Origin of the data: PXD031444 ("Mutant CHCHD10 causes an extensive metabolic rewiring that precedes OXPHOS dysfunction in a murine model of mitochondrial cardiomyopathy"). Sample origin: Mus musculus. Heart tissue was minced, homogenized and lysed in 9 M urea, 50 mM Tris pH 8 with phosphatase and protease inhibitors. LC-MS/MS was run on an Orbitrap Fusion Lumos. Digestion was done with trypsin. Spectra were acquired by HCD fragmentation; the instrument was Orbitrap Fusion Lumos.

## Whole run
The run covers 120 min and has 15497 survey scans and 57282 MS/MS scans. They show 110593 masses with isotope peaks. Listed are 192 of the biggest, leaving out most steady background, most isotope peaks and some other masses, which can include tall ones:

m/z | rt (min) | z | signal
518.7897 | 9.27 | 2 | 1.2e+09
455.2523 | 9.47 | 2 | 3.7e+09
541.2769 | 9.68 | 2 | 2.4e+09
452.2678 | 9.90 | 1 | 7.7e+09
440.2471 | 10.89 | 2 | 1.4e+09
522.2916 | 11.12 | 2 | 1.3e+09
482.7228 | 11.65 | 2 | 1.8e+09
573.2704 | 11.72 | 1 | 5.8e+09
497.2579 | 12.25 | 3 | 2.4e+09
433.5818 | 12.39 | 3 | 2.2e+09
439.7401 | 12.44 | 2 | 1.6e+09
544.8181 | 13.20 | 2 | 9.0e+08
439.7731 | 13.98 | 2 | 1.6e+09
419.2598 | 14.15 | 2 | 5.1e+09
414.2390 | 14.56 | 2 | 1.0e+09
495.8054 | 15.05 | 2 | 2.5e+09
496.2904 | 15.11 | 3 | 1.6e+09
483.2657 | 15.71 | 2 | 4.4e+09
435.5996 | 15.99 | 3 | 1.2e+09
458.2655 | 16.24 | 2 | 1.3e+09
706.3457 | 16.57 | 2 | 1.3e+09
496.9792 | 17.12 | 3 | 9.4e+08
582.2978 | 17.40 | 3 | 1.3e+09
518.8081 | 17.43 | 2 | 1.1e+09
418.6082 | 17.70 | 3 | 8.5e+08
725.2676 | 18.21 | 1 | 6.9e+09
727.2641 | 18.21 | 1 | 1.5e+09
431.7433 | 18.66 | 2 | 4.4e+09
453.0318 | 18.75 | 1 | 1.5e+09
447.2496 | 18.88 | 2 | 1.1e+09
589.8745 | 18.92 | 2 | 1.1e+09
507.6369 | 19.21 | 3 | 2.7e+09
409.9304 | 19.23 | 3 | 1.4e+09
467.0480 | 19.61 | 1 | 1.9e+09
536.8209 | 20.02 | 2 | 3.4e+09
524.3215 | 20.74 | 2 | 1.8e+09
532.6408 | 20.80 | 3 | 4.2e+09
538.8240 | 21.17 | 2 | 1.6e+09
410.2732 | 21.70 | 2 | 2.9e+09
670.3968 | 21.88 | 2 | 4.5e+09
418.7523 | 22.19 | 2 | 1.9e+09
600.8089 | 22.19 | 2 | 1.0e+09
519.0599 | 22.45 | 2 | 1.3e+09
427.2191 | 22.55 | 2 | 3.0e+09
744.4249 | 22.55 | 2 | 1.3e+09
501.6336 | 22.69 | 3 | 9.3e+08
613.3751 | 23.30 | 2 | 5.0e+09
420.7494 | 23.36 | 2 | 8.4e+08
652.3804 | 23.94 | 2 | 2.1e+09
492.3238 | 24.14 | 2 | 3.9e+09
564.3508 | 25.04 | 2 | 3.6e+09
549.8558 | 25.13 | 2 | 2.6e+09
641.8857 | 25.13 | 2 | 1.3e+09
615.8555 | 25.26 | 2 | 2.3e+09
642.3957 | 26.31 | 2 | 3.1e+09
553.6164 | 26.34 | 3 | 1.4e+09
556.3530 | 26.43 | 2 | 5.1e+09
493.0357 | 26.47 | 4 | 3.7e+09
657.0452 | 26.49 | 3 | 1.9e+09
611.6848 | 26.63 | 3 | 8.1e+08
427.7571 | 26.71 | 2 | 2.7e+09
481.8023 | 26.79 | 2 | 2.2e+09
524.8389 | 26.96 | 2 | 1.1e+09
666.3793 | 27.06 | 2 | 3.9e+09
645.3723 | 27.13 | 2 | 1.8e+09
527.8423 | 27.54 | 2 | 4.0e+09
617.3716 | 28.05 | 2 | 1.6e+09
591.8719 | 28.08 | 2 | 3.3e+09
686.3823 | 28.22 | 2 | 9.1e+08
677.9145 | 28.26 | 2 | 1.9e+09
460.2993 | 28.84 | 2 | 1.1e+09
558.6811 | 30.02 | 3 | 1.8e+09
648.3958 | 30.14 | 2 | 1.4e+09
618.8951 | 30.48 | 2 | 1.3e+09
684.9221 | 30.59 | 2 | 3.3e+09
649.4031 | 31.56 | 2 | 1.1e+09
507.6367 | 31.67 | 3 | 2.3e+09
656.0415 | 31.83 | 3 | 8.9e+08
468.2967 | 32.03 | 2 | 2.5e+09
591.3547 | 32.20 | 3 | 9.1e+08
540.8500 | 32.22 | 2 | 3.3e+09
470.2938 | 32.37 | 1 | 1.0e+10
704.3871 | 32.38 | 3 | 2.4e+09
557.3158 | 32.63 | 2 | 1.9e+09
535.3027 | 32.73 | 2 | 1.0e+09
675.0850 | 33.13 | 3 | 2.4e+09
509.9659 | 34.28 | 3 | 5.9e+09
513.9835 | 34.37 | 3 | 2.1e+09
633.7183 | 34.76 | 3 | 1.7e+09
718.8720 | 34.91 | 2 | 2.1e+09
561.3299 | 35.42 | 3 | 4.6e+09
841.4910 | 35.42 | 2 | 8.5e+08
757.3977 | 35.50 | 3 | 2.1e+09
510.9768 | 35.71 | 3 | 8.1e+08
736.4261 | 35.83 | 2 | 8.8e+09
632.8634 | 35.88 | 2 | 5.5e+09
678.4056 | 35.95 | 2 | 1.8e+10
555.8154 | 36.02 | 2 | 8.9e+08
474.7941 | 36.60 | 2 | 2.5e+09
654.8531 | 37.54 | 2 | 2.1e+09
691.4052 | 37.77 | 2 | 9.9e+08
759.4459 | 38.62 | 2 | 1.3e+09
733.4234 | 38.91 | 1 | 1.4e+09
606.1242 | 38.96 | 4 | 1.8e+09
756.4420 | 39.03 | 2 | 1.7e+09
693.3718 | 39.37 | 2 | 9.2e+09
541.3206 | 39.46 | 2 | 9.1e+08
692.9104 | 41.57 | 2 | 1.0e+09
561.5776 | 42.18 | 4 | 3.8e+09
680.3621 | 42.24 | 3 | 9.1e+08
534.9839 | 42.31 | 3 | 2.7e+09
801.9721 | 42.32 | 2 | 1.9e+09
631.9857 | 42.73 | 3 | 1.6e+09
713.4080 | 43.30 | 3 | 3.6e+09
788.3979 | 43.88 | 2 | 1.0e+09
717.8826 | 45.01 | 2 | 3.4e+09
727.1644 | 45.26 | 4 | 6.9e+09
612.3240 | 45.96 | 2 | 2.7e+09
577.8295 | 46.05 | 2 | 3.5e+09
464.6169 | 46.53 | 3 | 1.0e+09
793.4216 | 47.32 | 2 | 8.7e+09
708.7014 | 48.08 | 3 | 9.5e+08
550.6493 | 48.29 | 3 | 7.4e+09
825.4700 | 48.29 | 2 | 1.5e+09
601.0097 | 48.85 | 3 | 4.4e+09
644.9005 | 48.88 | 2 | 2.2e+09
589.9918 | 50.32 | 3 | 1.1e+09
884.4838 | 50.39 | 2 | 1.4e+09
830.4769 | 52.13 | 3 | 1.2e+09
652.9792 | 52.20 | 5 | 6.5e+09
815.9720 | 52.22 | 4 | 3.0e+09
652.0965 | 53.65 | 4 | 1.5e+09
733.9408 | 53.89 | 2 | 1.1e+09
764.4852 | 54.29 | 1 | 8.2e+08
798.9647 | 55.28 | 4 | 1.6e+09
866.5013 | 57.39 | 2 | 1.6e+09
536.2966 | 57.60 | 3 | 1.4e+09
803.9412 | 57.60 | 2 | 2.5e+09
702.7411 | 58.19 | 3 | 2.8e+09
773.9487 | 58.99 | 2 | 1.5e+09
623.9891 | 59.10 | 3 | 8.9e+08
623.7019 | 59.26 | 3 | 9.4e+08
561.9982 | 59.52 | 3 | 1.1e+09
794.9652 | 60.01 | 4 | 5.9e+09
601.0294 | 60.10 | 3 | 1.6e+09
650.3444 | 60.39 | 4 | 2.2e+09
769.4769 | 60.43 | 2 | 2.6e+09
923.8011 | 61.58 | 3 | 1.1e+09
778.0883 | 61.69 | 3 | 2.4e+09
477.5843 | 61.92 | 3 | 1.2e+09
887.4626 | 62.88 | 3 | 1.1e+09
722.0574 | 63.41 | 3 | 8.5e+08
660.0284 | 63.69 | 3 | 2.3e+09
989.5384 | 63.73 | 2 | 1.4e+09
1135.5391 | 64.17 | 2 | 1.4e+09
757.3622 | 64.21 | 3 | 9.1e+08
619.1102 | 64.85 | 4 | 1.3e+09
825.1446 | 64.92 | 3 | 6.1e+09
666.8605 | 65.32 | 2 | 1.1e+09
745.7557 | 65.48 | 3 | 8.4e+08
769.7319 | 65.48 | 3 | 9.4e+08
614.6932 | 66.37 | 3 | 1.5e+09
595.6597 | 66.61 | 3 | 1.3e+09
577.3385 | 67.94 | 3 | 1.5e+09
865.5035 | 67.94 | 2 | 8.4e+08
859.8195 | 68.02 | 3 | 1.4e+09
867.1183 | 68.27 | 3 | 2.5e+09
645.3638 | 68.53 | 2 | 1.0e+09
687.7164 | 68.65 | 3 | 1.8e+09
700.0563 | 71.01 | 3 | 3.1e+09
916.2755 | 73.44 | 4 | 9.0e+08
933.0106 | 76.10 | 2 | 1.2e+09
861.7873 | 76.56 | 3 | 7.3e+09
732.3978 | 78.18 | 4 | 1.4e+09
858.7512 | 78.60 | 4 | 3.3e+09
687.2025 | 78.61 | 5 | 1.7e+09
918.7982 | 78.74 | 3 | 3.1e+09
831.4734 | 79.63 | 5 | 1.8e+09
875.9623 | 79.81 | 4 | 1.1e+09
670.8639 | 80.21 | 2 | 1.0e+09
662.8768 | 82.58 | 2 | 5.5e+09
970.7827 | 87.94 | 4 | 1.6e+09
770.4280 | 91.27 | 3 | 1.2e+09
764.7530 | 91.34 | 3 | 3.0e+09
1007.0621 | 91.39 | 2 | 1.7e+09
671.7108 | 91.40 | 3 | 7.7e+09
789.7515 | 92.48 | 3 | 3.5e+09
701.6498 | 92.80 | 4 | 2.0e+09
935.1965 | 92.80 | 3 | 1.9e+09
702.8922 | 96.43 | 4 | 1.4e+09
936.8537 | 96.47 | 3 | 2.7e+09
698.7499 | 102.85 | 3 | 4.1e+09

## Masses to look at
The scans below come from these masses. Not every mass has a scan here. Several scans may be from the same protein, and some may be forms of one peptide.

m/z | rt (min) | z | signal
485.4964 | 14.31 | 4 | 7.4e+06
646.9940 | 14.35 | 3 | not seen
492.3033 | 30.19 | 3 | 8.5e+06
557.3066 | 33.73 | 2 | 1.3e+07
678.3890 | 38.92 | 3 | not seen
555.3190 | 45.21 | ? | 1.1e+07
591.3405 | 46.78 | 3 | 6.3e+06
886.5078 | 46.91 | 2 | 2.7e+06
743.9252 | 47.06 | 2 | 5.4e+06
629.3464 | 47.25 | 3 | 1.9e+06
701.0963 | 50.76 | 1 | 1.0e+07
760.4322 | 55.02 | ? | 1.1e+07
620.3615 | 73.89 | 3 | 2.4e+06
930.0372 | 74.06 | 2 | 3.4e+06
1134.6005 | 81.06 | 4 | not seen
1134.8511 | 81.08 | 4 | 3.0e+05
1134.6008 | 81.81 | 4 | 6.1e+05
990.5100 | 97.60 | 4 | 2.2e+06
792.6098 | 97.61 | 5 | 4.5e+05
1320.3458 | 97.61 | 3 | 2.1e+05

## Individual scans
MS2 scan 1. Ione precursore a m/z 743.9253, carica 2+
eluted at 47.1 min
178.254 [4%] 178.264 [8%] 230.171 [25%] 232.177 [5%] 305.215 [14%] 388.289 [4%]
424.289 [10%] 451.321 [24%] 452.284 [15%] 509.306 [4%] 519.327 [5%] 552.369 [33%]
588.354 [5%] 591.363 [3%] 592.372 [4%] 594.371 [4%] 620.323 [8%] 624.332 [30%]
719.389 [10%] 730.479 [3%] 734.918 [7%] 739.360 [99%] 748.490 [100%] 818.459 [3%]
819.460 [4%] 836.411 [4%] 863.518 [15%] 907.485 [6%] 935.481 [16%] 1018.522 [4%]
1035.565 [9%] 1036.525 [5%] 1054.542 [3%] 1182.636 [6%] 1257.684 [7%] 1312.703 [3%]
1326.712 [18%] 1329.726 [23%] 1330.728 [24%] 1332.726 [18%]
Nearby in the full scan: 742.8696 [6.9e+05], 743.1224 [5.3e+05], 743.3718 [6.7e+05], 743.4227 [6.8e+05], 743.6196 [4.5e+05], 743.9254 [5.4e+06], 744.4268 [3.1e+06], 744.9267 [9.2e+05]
Assigned peaks:
451.321,y1+
552.369,y2+
748.490,y4+
863.518,y5+
1035.565,y7+
452.284,b1+
509.306,b2+
624.332,b3+
739.360,b4+
836.411,b5+
935.481,b6+
1036.525,b7+
730.479,y4-H2O+
1018.522,b7-H2O+
424.289,a1+
907.485,a6+
734.918,p-H2O++
305.215,tag ion
Interpretation: [TMTpro]-FGDDPVTK[TMTpro]
Certainty: 0.99

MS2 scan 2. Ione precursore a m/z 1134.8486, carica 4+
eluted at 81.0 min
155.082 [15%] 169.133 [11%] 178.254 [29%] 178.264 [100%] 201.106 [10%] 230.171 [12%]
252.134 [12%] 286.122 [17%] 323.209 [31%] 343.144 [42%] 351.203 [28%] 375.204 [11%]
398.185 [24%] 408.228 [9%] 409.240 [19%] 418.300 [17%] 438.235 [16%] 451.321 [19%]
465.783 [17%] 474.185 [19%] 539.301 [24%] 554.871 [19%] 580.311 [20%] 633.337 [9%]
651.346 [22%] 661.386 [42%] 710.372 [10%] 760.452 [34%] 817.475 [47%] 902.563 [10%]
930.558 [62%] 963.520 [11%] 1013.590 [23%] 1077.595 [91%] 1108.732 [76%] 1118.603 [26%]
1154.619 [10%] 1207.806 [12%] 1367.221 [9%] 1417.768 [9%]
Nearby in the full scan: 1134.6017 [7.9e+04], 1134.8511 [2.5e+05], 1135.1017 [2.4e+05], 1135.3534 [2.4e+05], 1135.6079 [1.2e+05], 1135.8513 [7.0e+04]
Assigned peaks:
451.321,y1+
1108.732,y4+
554.871,y4++
1207.806,y5+
1118.603,y15++
418.300,b1+
661.386,b3+
760.452,b4+
817.475,b5+
930.558,b6+
1077.595,b7+
1013.590,b7-CH4SO+
902.563,a6+
155.082,PG internal
252.134,PGP internal
286.122,PMG internal
343.144,PMGG internal
351.203,VPGP internal
438.235,PGPVS internal
474.185,PMGGM internal
Interpretation: [TMTpro]-IQDVGLM[Oxidation]PMGGMVPGPVSAAAPASEAAEEEDVPK[TMTpro]QK[TMTpro] at M+1
Certainty: 0.90

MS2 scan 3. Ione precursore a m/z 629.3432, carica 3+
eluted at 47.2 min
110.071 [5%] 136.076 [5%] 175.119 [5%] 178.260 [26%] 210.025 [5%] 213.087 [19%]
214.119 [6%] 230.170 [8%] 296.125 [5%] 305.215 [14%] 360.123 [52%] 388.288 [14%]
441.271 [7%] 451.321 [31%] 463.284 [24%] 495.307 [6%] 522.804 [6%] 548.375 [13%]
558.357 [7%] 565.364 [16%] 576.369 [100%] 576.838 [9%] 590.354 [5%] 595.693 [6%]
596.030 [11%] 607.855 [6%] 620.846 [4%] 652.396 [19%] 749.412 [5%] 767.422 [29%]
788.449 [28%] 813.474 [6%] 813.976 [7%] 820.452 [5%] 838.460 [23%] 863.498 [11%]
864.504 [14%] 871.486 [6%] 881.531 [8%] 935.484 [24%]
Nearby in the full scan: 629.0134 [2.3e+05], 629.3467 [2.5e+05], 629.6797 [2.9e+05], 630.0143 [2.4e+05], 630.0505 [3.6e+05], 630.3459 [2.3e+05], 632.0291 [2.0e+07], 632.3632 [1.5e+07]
Assigned peaks:
451.321,y1+
565.364,y2+
652.396,y3+
767.422,y4+
838.460,y5+
463.284,b2+
576.369,b3+
788.449,b5+
935.484,b6+
749.412,y4-H2O+
820.452,y5-H2O+
558.357,b3-H2O+
871.486,b6-CH4SO+
548.375,a3+
213.087,PD internal
360.123,PDM[Oxidation] internal
305.215,tag ion
Interpretation: [TMTpro]-GTIPDM[Oxidation]IADSNK[TMTpro]
Certainty: 0.99

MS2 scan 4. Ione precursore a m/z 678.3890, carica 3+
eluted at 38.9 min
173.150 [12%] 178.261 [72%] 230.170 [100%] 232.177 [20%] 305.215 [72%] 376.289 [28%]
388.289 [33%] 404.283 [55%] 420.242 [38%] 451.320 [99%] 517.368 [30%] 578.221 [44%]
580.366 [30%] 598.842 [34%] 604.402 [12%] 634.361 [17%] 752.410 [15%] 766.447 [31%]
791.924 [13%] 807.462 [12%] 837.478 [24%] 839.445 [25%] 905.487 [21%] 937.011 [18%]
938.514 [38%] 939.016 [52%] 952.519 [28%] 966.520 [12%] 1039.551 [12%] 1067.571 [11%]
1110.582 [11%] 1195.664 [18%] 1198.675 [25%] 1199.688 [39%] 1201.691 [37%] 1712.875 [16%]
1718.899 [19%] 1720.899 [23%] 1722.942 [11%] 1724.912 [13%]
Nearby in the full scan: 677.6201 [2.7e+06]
Assigned peaks:
451.320,y1+
580.366,y2+
766.447,y3+
837.478,y4+
966.520,y5+
1067.571,y6+
807.462,y8++
420.242,b1+
598.842,b5++
634.361,b6++
791.924,b8++
305.215,tag ion
Interpretation: [TMTpro]-DNK[TMTpro]TEAWEK[TMTpro]
Certainty: 0.99

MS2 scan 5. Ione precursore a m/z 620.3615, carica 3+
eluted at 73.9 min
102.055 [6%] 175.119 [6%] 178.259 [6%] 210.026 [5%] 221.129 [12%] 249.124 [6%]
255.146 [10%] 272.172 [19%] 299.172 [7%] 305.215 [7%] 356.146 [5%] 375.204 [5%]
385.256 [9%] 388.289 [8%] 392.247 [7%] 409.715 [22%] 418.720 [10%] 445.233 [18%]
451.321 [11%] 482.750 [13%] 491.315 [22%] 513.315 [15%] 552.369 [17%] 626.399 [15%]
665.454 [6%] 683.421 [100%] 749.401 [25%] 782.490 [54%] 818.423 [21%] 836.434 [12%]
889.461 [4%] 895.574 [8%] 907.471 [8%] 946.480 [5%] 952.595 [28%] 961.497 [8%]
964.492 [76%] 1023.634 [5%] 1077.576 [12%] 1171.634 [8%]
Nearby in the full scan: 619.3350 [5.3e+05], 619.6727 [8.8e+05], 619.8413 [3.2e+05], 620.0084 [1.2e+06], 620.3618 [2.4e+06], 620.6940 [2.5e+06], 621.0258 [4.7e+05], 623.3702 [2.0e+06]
Assigned peaks:
175.119,y1+
272.172,y2+
385.256,y3+
513.315,y4+
626.399,y5+
683.421,y6+
782.490,y7+
895.574,y8+
952.595,y9+
1023.634,y10+
392.247,b1+
491.315,b2+
749.401,b4+
836.434,b5+
907.471,b6+
964.492,b7+
1077.576,b8+
255.146,y2-NH3+
818.423,b5-H2O+
889.461,b6-H2O+
946.480,b7-H2O+
299.172,GLQ internal
102.055,immonium E
305.215,tag ion
Interpretation: [TMTpro]-SVEESAGLVGLQLPR
Certainty: 0.90

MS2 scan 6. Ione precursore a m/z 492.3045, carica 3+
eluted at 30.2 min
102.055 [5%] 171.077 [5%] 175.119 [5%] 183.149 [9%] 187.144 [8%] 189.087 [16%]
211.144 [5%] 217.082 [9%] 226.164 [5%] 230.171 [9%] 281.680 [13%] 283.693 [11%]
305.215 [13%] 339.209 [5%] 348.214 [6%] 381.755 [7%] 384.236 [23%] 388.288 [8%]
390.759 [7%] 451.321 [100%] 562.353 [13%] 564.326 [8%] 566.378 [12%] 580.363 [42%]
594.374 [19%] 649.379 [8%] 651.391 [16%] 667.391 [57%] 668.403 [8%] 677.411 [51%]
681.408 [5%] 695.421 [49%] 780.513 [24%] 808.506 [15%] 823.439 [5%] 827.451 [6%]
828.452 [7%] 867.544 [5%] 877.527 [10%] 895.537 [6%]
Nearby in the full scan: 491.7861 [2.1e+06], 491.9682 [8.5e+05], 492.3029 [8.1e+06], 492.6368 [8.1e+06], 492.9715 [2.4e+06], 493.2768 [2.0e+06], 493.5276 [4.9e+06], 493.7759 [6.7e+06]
Assigned peaks:
451.321,y1+
226.164,y1++
580.363,y2+
667.391,y3+
877.527,y5+
695.421,b3+
348.214,b3++
808.506,b4+
895.537,b5+
562.353,y2-H2O+
281.680,y2-H2O++
649.379,y3-H2O+
677.411,b3-H2O+
339.209,b3-H2O++
780.513,a4+
867.544,a5+
183.149,PL-CO internal
189.087,SE-CO internal
211.144,PL internal
217.082,SE internal
102.055,immonium E
305.215,tag ion
Interpretation: [TMTpro]-RHPLSEK[TMTpro]
Certainty: 0.95

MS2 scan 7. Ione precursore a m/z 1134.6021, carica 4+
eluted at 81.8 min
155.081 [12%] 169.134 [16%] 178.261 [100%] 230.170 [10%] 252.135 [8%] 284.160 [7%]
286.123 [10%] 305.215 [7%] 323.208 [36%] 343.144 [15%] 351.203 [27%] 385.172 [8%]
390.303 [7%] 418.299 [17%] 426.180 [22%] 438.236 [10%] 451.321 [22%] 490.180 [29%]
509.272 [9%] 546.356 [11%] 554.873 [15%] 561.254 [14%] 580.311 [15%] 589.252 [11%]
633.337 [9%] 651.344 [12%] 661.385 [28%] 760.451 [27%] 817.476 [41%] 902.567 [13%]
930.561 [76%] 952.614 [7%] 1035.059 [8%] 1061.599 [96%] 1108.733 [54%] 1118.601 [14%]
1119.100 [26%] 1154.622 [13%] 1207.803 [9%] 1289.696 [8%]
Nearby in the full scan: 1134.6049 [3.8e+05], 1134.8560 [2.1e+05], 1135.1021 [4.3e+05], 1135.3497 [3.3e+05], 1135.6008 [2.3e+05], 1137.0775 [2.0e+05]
Assigned peaks:
451.321,y1+
1108.733,y4+
554.873,y4++
1207.803,y5+
1118.601,y15++
418.299,b1+
546.356,b2+
661.385,b3+
760.451,b4+
817.476,b5+
930.561,b6+
1061.599,b7+
1289.696,b9+
390.303,a1+
902.567,a6+
155.081,PG internal
252.135,PGP internal
284.160,PVS internal
286.123,PMG internal
343.144,PMGG internal
351.203,VPGP internal
385.172,PASE internal
438.236,PGPVS internal
490.180,PMGGM[Oxidation] internal
509.272,PGPVSA internal
589.252,PMGGM[Oxidation]V internal
305.215,tag ion
1119.100,y15++ isotope
Interpretation: [TMTpro]-IQDVGLMPMGGM[Oxidation]VPGPVSAAAPASEAAEEEDVPK[TMTpro]QK[TMTpro]
Certainty: 0.75
Could also be: [TMTpro]-IQDVGLMPM[Oxidation]GGMVPGPVSAAAPASEAAEEEDVPK[TMTpro]QK[TMTpro] (0.10)

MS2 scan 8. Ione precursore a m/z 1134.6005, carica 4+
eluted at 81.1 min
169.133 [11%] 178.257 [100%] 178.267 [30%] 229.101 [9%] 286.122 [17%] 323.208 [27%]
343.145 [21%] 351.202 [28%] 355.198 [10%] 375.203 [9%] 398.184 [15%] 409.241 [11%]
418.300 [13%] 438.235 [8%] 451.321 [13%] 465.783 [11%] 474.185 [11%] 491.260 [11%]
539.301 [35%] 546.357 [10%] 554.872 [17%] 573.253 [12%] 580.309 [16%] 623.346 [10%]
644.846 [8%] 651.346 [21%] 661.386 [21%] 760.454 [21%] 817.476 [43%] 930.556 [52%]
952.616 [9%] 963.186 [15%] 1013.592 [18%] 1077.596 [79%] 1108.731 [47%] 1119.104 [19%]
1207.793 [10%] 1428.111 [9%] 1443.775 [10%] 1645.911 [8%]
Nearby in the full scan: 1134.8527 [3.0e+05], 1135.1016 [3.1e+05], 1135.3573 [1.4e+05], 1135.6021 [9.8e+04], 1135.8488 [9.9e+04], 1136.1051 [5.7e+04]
Assigned peaks:
451.321,y1+
1108.731,y4+
554.872,y4++
1207.793,y5+
1443.775,y23++
418.300,b1+
546.357,b2+
661.386,b3+
760.454,b4+
817.476,b5+
930.556,b6+
1077.596,b7+
1013.592,b7-CH4SO+
286.122,PMG internal
343.145,PMGG internal
351.202,VPGP internal
355.198,PVSA internal
438.235,PGPVS internal
474.185,PMGGM internal
573.253,PMGGMV internal
Interpretation: [TMTpro]-IQDVGLM[Oxidation]PMGGMVPGPVSAAAPASEAAEEEDVPK[TMTpro]QK[TMTpro]
Certainty: 0.90

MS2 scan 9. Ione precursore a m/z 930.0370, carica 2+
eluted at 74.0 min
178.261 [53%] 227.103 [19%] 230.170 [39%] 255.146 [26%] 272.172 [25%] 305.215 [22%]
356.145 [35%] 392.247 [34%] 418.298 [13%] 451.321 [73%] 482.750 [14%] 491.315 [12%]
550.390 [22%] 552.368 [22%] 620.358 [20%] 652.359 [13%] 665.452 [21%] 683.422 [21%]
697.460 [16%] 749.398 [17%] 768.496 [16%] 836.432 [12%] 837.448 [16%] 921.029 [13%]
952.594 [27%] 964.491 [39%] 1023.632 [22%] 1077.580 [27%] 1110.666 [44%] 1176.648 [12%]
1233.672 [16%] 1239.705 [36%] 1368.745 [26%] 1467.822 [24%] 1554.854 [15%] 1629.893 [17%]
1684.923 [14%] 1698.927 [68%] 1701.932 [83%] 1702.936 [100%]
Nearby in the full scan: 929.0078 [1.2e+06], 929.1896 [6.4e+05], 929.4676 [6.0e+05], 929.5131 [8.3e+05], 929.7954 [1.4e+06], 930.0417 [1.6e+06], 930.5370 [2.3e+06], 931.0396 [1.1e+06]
The same neutral mass as scan 5, in a different charge state and at about the same time. Shared peaks include scan 5's b4+, b5+, b7+, b8+, y2+, y6+, y9+ and y10+.
Assigned peaks:
272.172,y2+
683.422,y6+
952.594,y9+
1023.632,y10+
1110.666,y11+
1239.705,y12+
1368.745,y13+
1467.822,y14+
392.247,b1+
491.315,b2+
620.358,b3+
749.398,b4+
836.432,b5+
964.491,b7+
1077.580,b8+
1176.648,b9+
1233.672,b10+
255.146,y2-NH3+
921.029,p-H2O++
305.215,tag ion
Interpretation: [TMTpro]-SVEESAGLVGLQLPR
Certainty: 0.99

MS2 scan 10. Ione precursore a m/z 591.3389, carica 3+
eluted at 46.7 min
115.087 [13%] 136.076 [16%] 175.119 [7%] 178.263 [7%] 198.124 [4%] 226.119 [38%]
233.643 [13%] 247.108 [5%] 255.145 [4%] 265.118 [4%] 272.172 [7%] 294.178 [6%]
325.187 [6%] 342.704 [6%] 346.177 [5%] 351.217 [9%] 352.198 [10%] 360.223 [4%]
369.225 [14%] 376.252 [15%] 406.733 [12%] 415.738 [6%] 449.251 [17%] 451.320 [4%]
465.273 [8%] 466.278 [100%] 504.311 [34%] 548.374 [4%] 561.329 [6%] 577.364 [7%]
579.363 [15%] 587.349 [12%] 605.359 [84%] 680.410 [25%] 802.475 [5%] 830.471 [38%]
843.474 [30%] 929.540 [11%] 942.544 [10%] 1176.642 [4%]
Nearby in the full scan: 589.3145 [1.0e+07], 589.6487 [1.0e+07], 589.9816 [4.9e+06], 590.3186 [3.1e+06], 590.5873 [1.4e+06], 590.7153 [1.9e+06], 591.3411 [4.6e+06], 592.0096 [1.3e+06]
Assigned peaks:
175.119,y1+
272.172,y2+
369.225,y3+
466.278,y4+
233.643,y4++
579.363,y5+
680.410,y6+
843.474,y7+
942.544,y8+
376.252,b1+
504.311,b2+
605.359,b3+
830.471,b5+
929.540,b6+
255.145,y2-NH3+
351.217,y3-H2O+
352.198,y3-NH3+
449.251,y4-NH3+
587.349,b3-H2O+
577.364,a3+
802.475,a5+
198.124,PQ-CO internal
226.119,PQ internal
247.108,YT-H2O internal
265.118,YT internal
325.187,PQV internal
136.076,immonium Y
Interpretation: [TMTpro]-AQTPQVYTIPPPR
Certainty: 0.99

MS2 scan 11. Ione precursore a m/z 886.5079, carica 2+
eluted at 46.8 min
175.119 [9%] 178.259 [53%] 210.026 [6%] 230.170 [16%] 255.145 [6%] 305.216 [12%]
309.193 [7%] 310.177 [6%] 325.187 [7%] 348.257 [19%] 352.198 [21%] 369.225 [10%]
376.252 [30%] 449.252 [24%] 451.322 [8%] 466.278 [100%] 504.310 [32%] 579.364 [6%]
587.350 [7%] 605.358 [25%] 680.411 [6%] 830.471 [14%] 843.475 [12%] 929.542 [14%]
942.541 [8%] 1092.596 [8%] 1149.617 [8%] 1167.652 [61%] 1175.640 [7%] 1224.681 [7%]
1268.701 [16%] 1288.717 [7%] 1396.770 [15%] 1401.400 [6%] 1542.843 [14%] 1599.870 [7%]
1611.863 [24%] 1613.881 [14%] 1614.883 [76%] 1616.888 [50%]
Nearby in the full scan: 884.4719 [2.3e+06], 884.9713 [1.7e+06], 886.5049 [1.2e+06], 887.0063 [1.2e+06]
The same neutral mass as scan 10, in a different charge state and at about the same time. Recurring here: that scan's b6+, y1+, y3+, y4+, y5+, y6+, y7+ and y8+.
Assigned peaks:
175.119,y1+
369.225,y3+
466.278,y4+
579.364,y5+
680.411,y6+
843.475,y7+
942.541,y8+
1167.652,y10+
1268.701,y11+
1396.770,y12+
376.252,b1+
504.310,b2+
605.358,b3+
830.471,b5+
929.542,b6+
1092.596,b7+
255.145,y2-NH3+
352.198,y3-NH3+
449.252,y4-NH3+
587.350,b3-H2O+
1175.640,b8-H2O+
1288.717,b9-H2O+
348.257,a1+
325.187,PQV internal
305.216,tag ion
Interpretation: [TMTpro]-AQTPQVYTIPPPR
Certainty: 0.99

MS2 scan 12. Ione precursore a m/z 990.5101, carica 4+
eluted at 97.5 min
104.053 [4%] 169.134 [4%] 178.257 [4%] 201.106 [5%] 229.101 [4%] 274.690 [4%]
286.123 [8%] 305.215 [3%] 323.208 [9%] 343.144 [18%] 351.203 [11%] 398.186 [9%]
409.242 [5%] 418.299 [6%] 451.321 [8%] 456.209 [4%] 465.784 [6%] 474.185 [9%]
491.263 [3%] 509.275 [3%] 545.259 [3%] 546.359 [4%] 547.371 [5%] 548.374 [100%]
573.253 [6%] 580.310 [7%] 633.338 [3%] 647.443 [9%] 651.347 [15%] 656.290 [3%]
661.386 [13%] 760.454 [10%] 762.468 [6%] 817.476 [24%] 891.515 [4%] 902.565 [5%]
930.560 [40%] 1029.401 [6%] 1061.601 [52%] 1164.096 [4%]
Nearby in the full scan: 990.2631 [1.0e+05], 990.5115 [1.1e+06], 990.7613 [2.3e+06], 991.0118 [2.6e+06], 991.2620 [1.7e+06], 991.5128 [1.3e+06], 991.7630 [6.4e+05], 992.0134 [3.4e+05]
Compared with scan 8, the neutral mass is about 576.36 Da lighter. The peaks in common include scan 8's b1+, b2+, b3+, b4+, b5+, b6+ and y1+.
Assigned peaks:
451.321,y1+
548.374,y2+
274.690,y2++
647.443,y3+
762.468,y4+
891.515,y5+
418.299,b1+
546.359,b2+
661.386,b3+
760.454,b4+
817.476,b5+
930.560,b6+
1061.601,b7+
902.565,a6+
201.106,MP-CO internal
229.101,MP internal
286.123,PMG internal
343.144,PMGG internal
351.203,VPGP internal
456.209,PASEA internal
474.185,PMGGM internal
509.275,PGPVSA internal
573.253,PMGGMV internal
104.053,immonium M
305.215,tag ion
Interpretation: [TMTpro]-IQDVGLMPMGGMVPGPVSAAAPASEAAEEEDVPK[TMTpro]
Certainty: 0.90

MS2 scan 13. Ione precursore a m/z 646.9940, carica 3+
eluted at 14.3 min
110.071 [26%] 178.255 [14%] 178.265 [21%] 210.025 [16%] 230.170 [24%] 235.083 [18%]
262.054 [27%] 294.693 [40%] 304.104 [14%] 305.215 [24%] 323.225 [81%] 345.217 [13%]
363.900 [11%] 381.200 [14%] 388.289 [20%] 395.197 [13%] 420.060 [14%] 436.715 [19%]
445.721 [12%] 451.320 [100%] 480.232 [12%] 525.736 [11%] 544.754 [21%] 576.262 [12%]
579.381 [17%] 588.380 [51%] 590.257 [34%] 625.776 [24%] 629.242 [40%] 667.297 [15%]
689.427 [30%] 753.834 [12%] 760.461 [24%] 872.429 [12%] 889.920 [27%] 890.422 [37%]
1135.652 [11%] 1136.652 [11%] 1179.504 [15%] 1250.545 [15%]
Assigned peaks:
451.320,y1+
588.380,y2+
294.693,y2++
689.427,y3+
345.217,y3++
760.461,y4+
395.197,b4++
445.721,b5++
525.736,b6++
1179.504,b7+
590.257,b7++
1250.545,b8+
625.776,b8++
872.429,b5-H2O+
436.715,b5-H2O++
667.297,b9-H2O++
110.071,immonium H
305.215,tag ion
Interpretation: [TMTpro]-HN[Ammonia-loss]SYTC[Carbamidomethyl]EATHK[TMTpro]
Certainty: 0.70

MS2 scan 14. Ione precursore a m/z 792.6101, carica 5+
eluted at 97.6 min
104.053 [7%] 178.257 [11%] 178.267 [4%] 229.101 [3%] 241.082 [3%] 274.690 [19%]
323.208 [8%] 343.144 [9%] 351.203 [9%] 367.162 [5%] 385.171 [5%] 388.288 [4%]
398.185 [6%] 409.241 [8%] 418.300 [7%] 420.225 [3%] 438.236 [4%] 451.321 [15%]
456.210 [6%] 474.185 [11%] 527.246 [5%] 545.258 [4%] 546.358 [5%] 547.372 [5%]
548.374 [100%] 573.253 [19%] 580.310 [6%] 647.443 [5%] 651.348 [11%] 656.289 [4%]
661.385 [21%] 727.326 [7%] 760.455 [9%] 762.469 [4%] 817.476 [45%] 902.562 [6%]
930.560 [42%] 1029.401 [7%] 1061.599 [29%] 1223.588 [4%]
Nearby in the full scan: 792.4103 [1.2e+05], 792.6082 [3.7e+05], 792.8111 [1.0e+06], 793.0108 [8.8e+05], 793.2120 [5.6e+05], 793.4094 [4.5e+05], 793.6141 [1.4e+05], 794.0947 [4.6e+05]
The same neutral mass as scan 12, in a different charge state and at about the same time. Recurring here: scan 12's b5+, b6+, b7+, y1+, y2+, y2++, y3+ and y4+.
Assigned peaks:
451.321,y1+
548.374,y2+
274.690,y2++
647.443,y3+
762.469,y4+
418.300,b1+
546.358,b2+
661.385,b3+
760.455,b4+
817.476,b5+
930.560,b6+
1061.599,b7+
902.562,a6+
229.101,MP internal
343.144,PMGG internal
351.203,VPGP internal
385.171,PASE internal
438.236,PGPVS internal
456.210,PASEA internal
474.185,PMGGM internal
527.246,PASEAA internal
573.253,PMGGMV internal
104.053,immonium M
Interpretation: [TMTpro]-IQDVGLMPMGGMVPGPVSAAAPASEAAEEEDVPK[TMTpro]
Certainty: 0.90

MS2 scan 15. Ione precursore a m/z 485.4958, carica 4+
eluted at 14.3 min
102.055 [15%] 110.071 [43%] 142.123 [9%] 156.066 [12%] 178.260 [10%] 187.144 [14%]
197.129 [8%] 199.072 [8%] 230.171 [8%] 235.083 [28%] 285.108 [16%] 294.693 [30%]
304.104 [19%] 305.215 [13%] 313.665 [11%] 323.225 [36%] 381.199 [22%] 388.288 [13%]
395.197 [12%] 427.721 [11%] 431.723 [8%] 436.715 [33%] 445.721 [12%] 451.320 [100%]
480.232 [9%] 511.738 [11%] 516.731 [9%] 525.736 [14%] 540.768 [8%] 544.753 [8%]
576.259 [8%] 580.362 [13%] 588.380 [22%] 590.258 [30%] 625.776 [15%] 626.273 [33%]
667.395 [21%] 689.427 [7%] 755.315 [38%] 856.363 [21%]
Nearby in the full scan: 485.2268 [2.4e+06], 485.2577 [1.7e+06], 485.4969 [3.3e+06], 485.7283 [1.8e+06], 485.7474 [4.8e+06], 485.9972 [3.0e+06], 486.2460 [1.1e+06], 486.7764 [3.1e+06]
Assigned peaks:
451.320,y1+
588.380,y2+
294.693,y2++
689.427,y3+
313.665,b3++
395.197,b4++
445.721,b5++
525.736,b6++
590.258,b7++
625.776,b8++
436.715,b5-H2O++
516.731,b6-H2O++
102.055,immonium E
110.071,immonium H
305.215,tag ion
Interpretation: [TMTpro]-HN[Ammonia-loss]SYTC[Carbamidomethyl]EATHK[TMTpro]
Certainty: 0.70

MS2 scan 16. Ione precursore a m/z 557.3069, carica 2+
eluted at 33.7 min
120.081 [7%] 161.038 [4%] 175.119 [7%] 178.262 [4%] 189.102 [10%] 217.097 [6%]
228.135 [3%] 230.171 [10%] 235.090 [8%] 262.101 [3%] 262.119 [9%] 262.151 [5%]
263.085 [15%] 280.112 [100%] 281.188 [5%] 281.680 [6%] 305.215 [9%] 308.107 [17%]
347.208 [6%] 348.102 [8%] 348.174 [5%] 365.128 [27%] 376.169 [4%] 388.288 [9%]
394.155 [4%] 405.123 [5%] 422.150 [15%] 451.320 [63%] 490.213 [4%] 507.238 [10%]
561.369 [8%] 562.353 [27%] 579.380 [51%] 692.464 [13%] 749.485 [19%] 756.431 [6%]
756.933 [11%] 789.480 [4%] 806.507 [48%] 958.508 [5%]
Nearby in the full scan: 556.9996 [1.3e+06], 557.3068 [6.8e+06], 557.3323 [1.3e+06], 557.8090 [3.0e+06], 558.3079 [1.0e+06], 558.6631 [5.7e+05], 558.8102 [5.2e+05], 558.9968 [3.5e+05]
Assigned peaks:
451.320,y1+
579.380,y2+
692.464,y3+
749.485,y4+
806.507,y5+
308.107,b2+
365.128,b3+
422.150,b4+
561.369,y2-H2O+
562.353,y2-NH3+
789.480,y5-NH3+
280.112,a2+
394.155,a4+
228.135,GGL internal
262.119,FGG internal
120.081,immonium F
305.215,tag ion
Interpretation: C[Carbamidomethyl]FGGLQK[TMTpro]
Certainty: 0.99

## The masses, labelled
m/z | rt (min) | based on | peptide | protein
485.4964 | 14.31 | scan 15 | [TMTpro]-HN[Ammonia-loss]SYTC[Carbamidomethyl]EATHK[TMTpro] (uncertain) | Igk, if the peptide is right
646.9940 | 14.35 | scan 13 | [TMTpro]-HN[Ammonia-loss]SYTC[Carbamidomethyl]EATHK[TMTpro] (uncertain) | Igk, if the peptide is right
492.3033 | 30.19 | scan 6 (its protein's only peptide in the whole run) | [TMTpro]-RHPLSEK[TMTpro] | Mok (rests on one peptide)
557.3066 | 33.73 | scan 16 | C[Carbamidomethyl]FGGLQK[TMTpro] | Esd
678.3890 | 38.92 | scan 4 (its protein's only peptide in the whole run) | [TMTpro]-DNK[TMTpro]TEAWEK[TMTpro] | Uros (rests on one peptide)
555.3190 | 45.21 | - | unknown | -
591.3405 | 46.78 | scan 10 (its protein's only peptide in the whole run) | [TMTpro]-AQTPQVYTIPPPR | Ig gamma-3 chain C region (P03987) (rests on one peptide)
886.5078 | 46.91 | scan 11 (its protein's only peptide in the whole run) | [TMTpro]-AQTPQVYTIPPPR | Ig gamma-3 chain C region (P03987) (rests on one peptide)
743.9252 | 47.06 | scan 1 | [TMTpro]-FGDDPVTK[TMTpro] | Acss2
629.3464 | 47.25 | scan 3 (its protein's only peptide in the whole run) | [TMTpro]-GTIPDM[Oxidation]IADSNK[TMTpro] | Nae1 (rests on one peptide)
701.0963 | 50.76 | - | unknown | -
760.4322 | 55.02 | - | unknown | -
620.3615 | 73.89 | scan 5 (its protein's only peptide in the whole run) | [TMTpro]-SVEESAGLVGLQLPR | Fmc1 (rests on one peptide)
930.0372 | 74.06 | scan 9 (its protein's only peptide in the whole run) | [TMTpro]-SVEESAGLVGLQLPR | Fmc1 (rests on one peptide)
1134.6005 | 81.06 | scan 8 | [TMTpro]-IQDVGLM[Oxidation]PMGGMVPGPVSAAAPASEAAEEEDVPK[TMTpro]QK[TMTpro] | Mrpl12
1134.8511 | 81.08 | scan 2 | [TMTpro]-IQDVGLM[Oxidation]PMGGMVPGPVSAAAPASEAAEEEDVPK[TMTpro]QK[TMTpro] at M+1 | Mrpl12
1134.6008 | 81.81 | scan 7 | [TMTpro]-IQDVGLMPMGGM[Oxidation]VPGPVSAAAPASEAAEEEDVPK[TMTpro]QK[TMTpro] (site uncertain) | Mrpl12
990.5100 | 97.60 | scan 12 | [TMTpro]-IQDVGLMPMGGMVPGPVSAAAPASEAAEEEDVPK[TMTpro] | Mrpl12
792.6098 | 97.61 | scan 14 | [TMTpro]-IQDVGLMPMGGMVPGPVSAAAPASEAAEEEDVPK[TMTpro] | Mrpl12
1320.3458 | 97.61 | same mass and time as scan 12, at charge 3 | [TMTpro]-IQDVGLMPMGGMVPGPVSAAAPASEAAEEEDVPK[TMTpro] | Mrpl12

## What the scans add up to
- Scans 2, 7, 8, 12 and 14: 2 peptides of Large ribosomal subunit protein bL12m (Mrpl12, Q9DB15). These scans cover residues 93-128 of its 201 residues.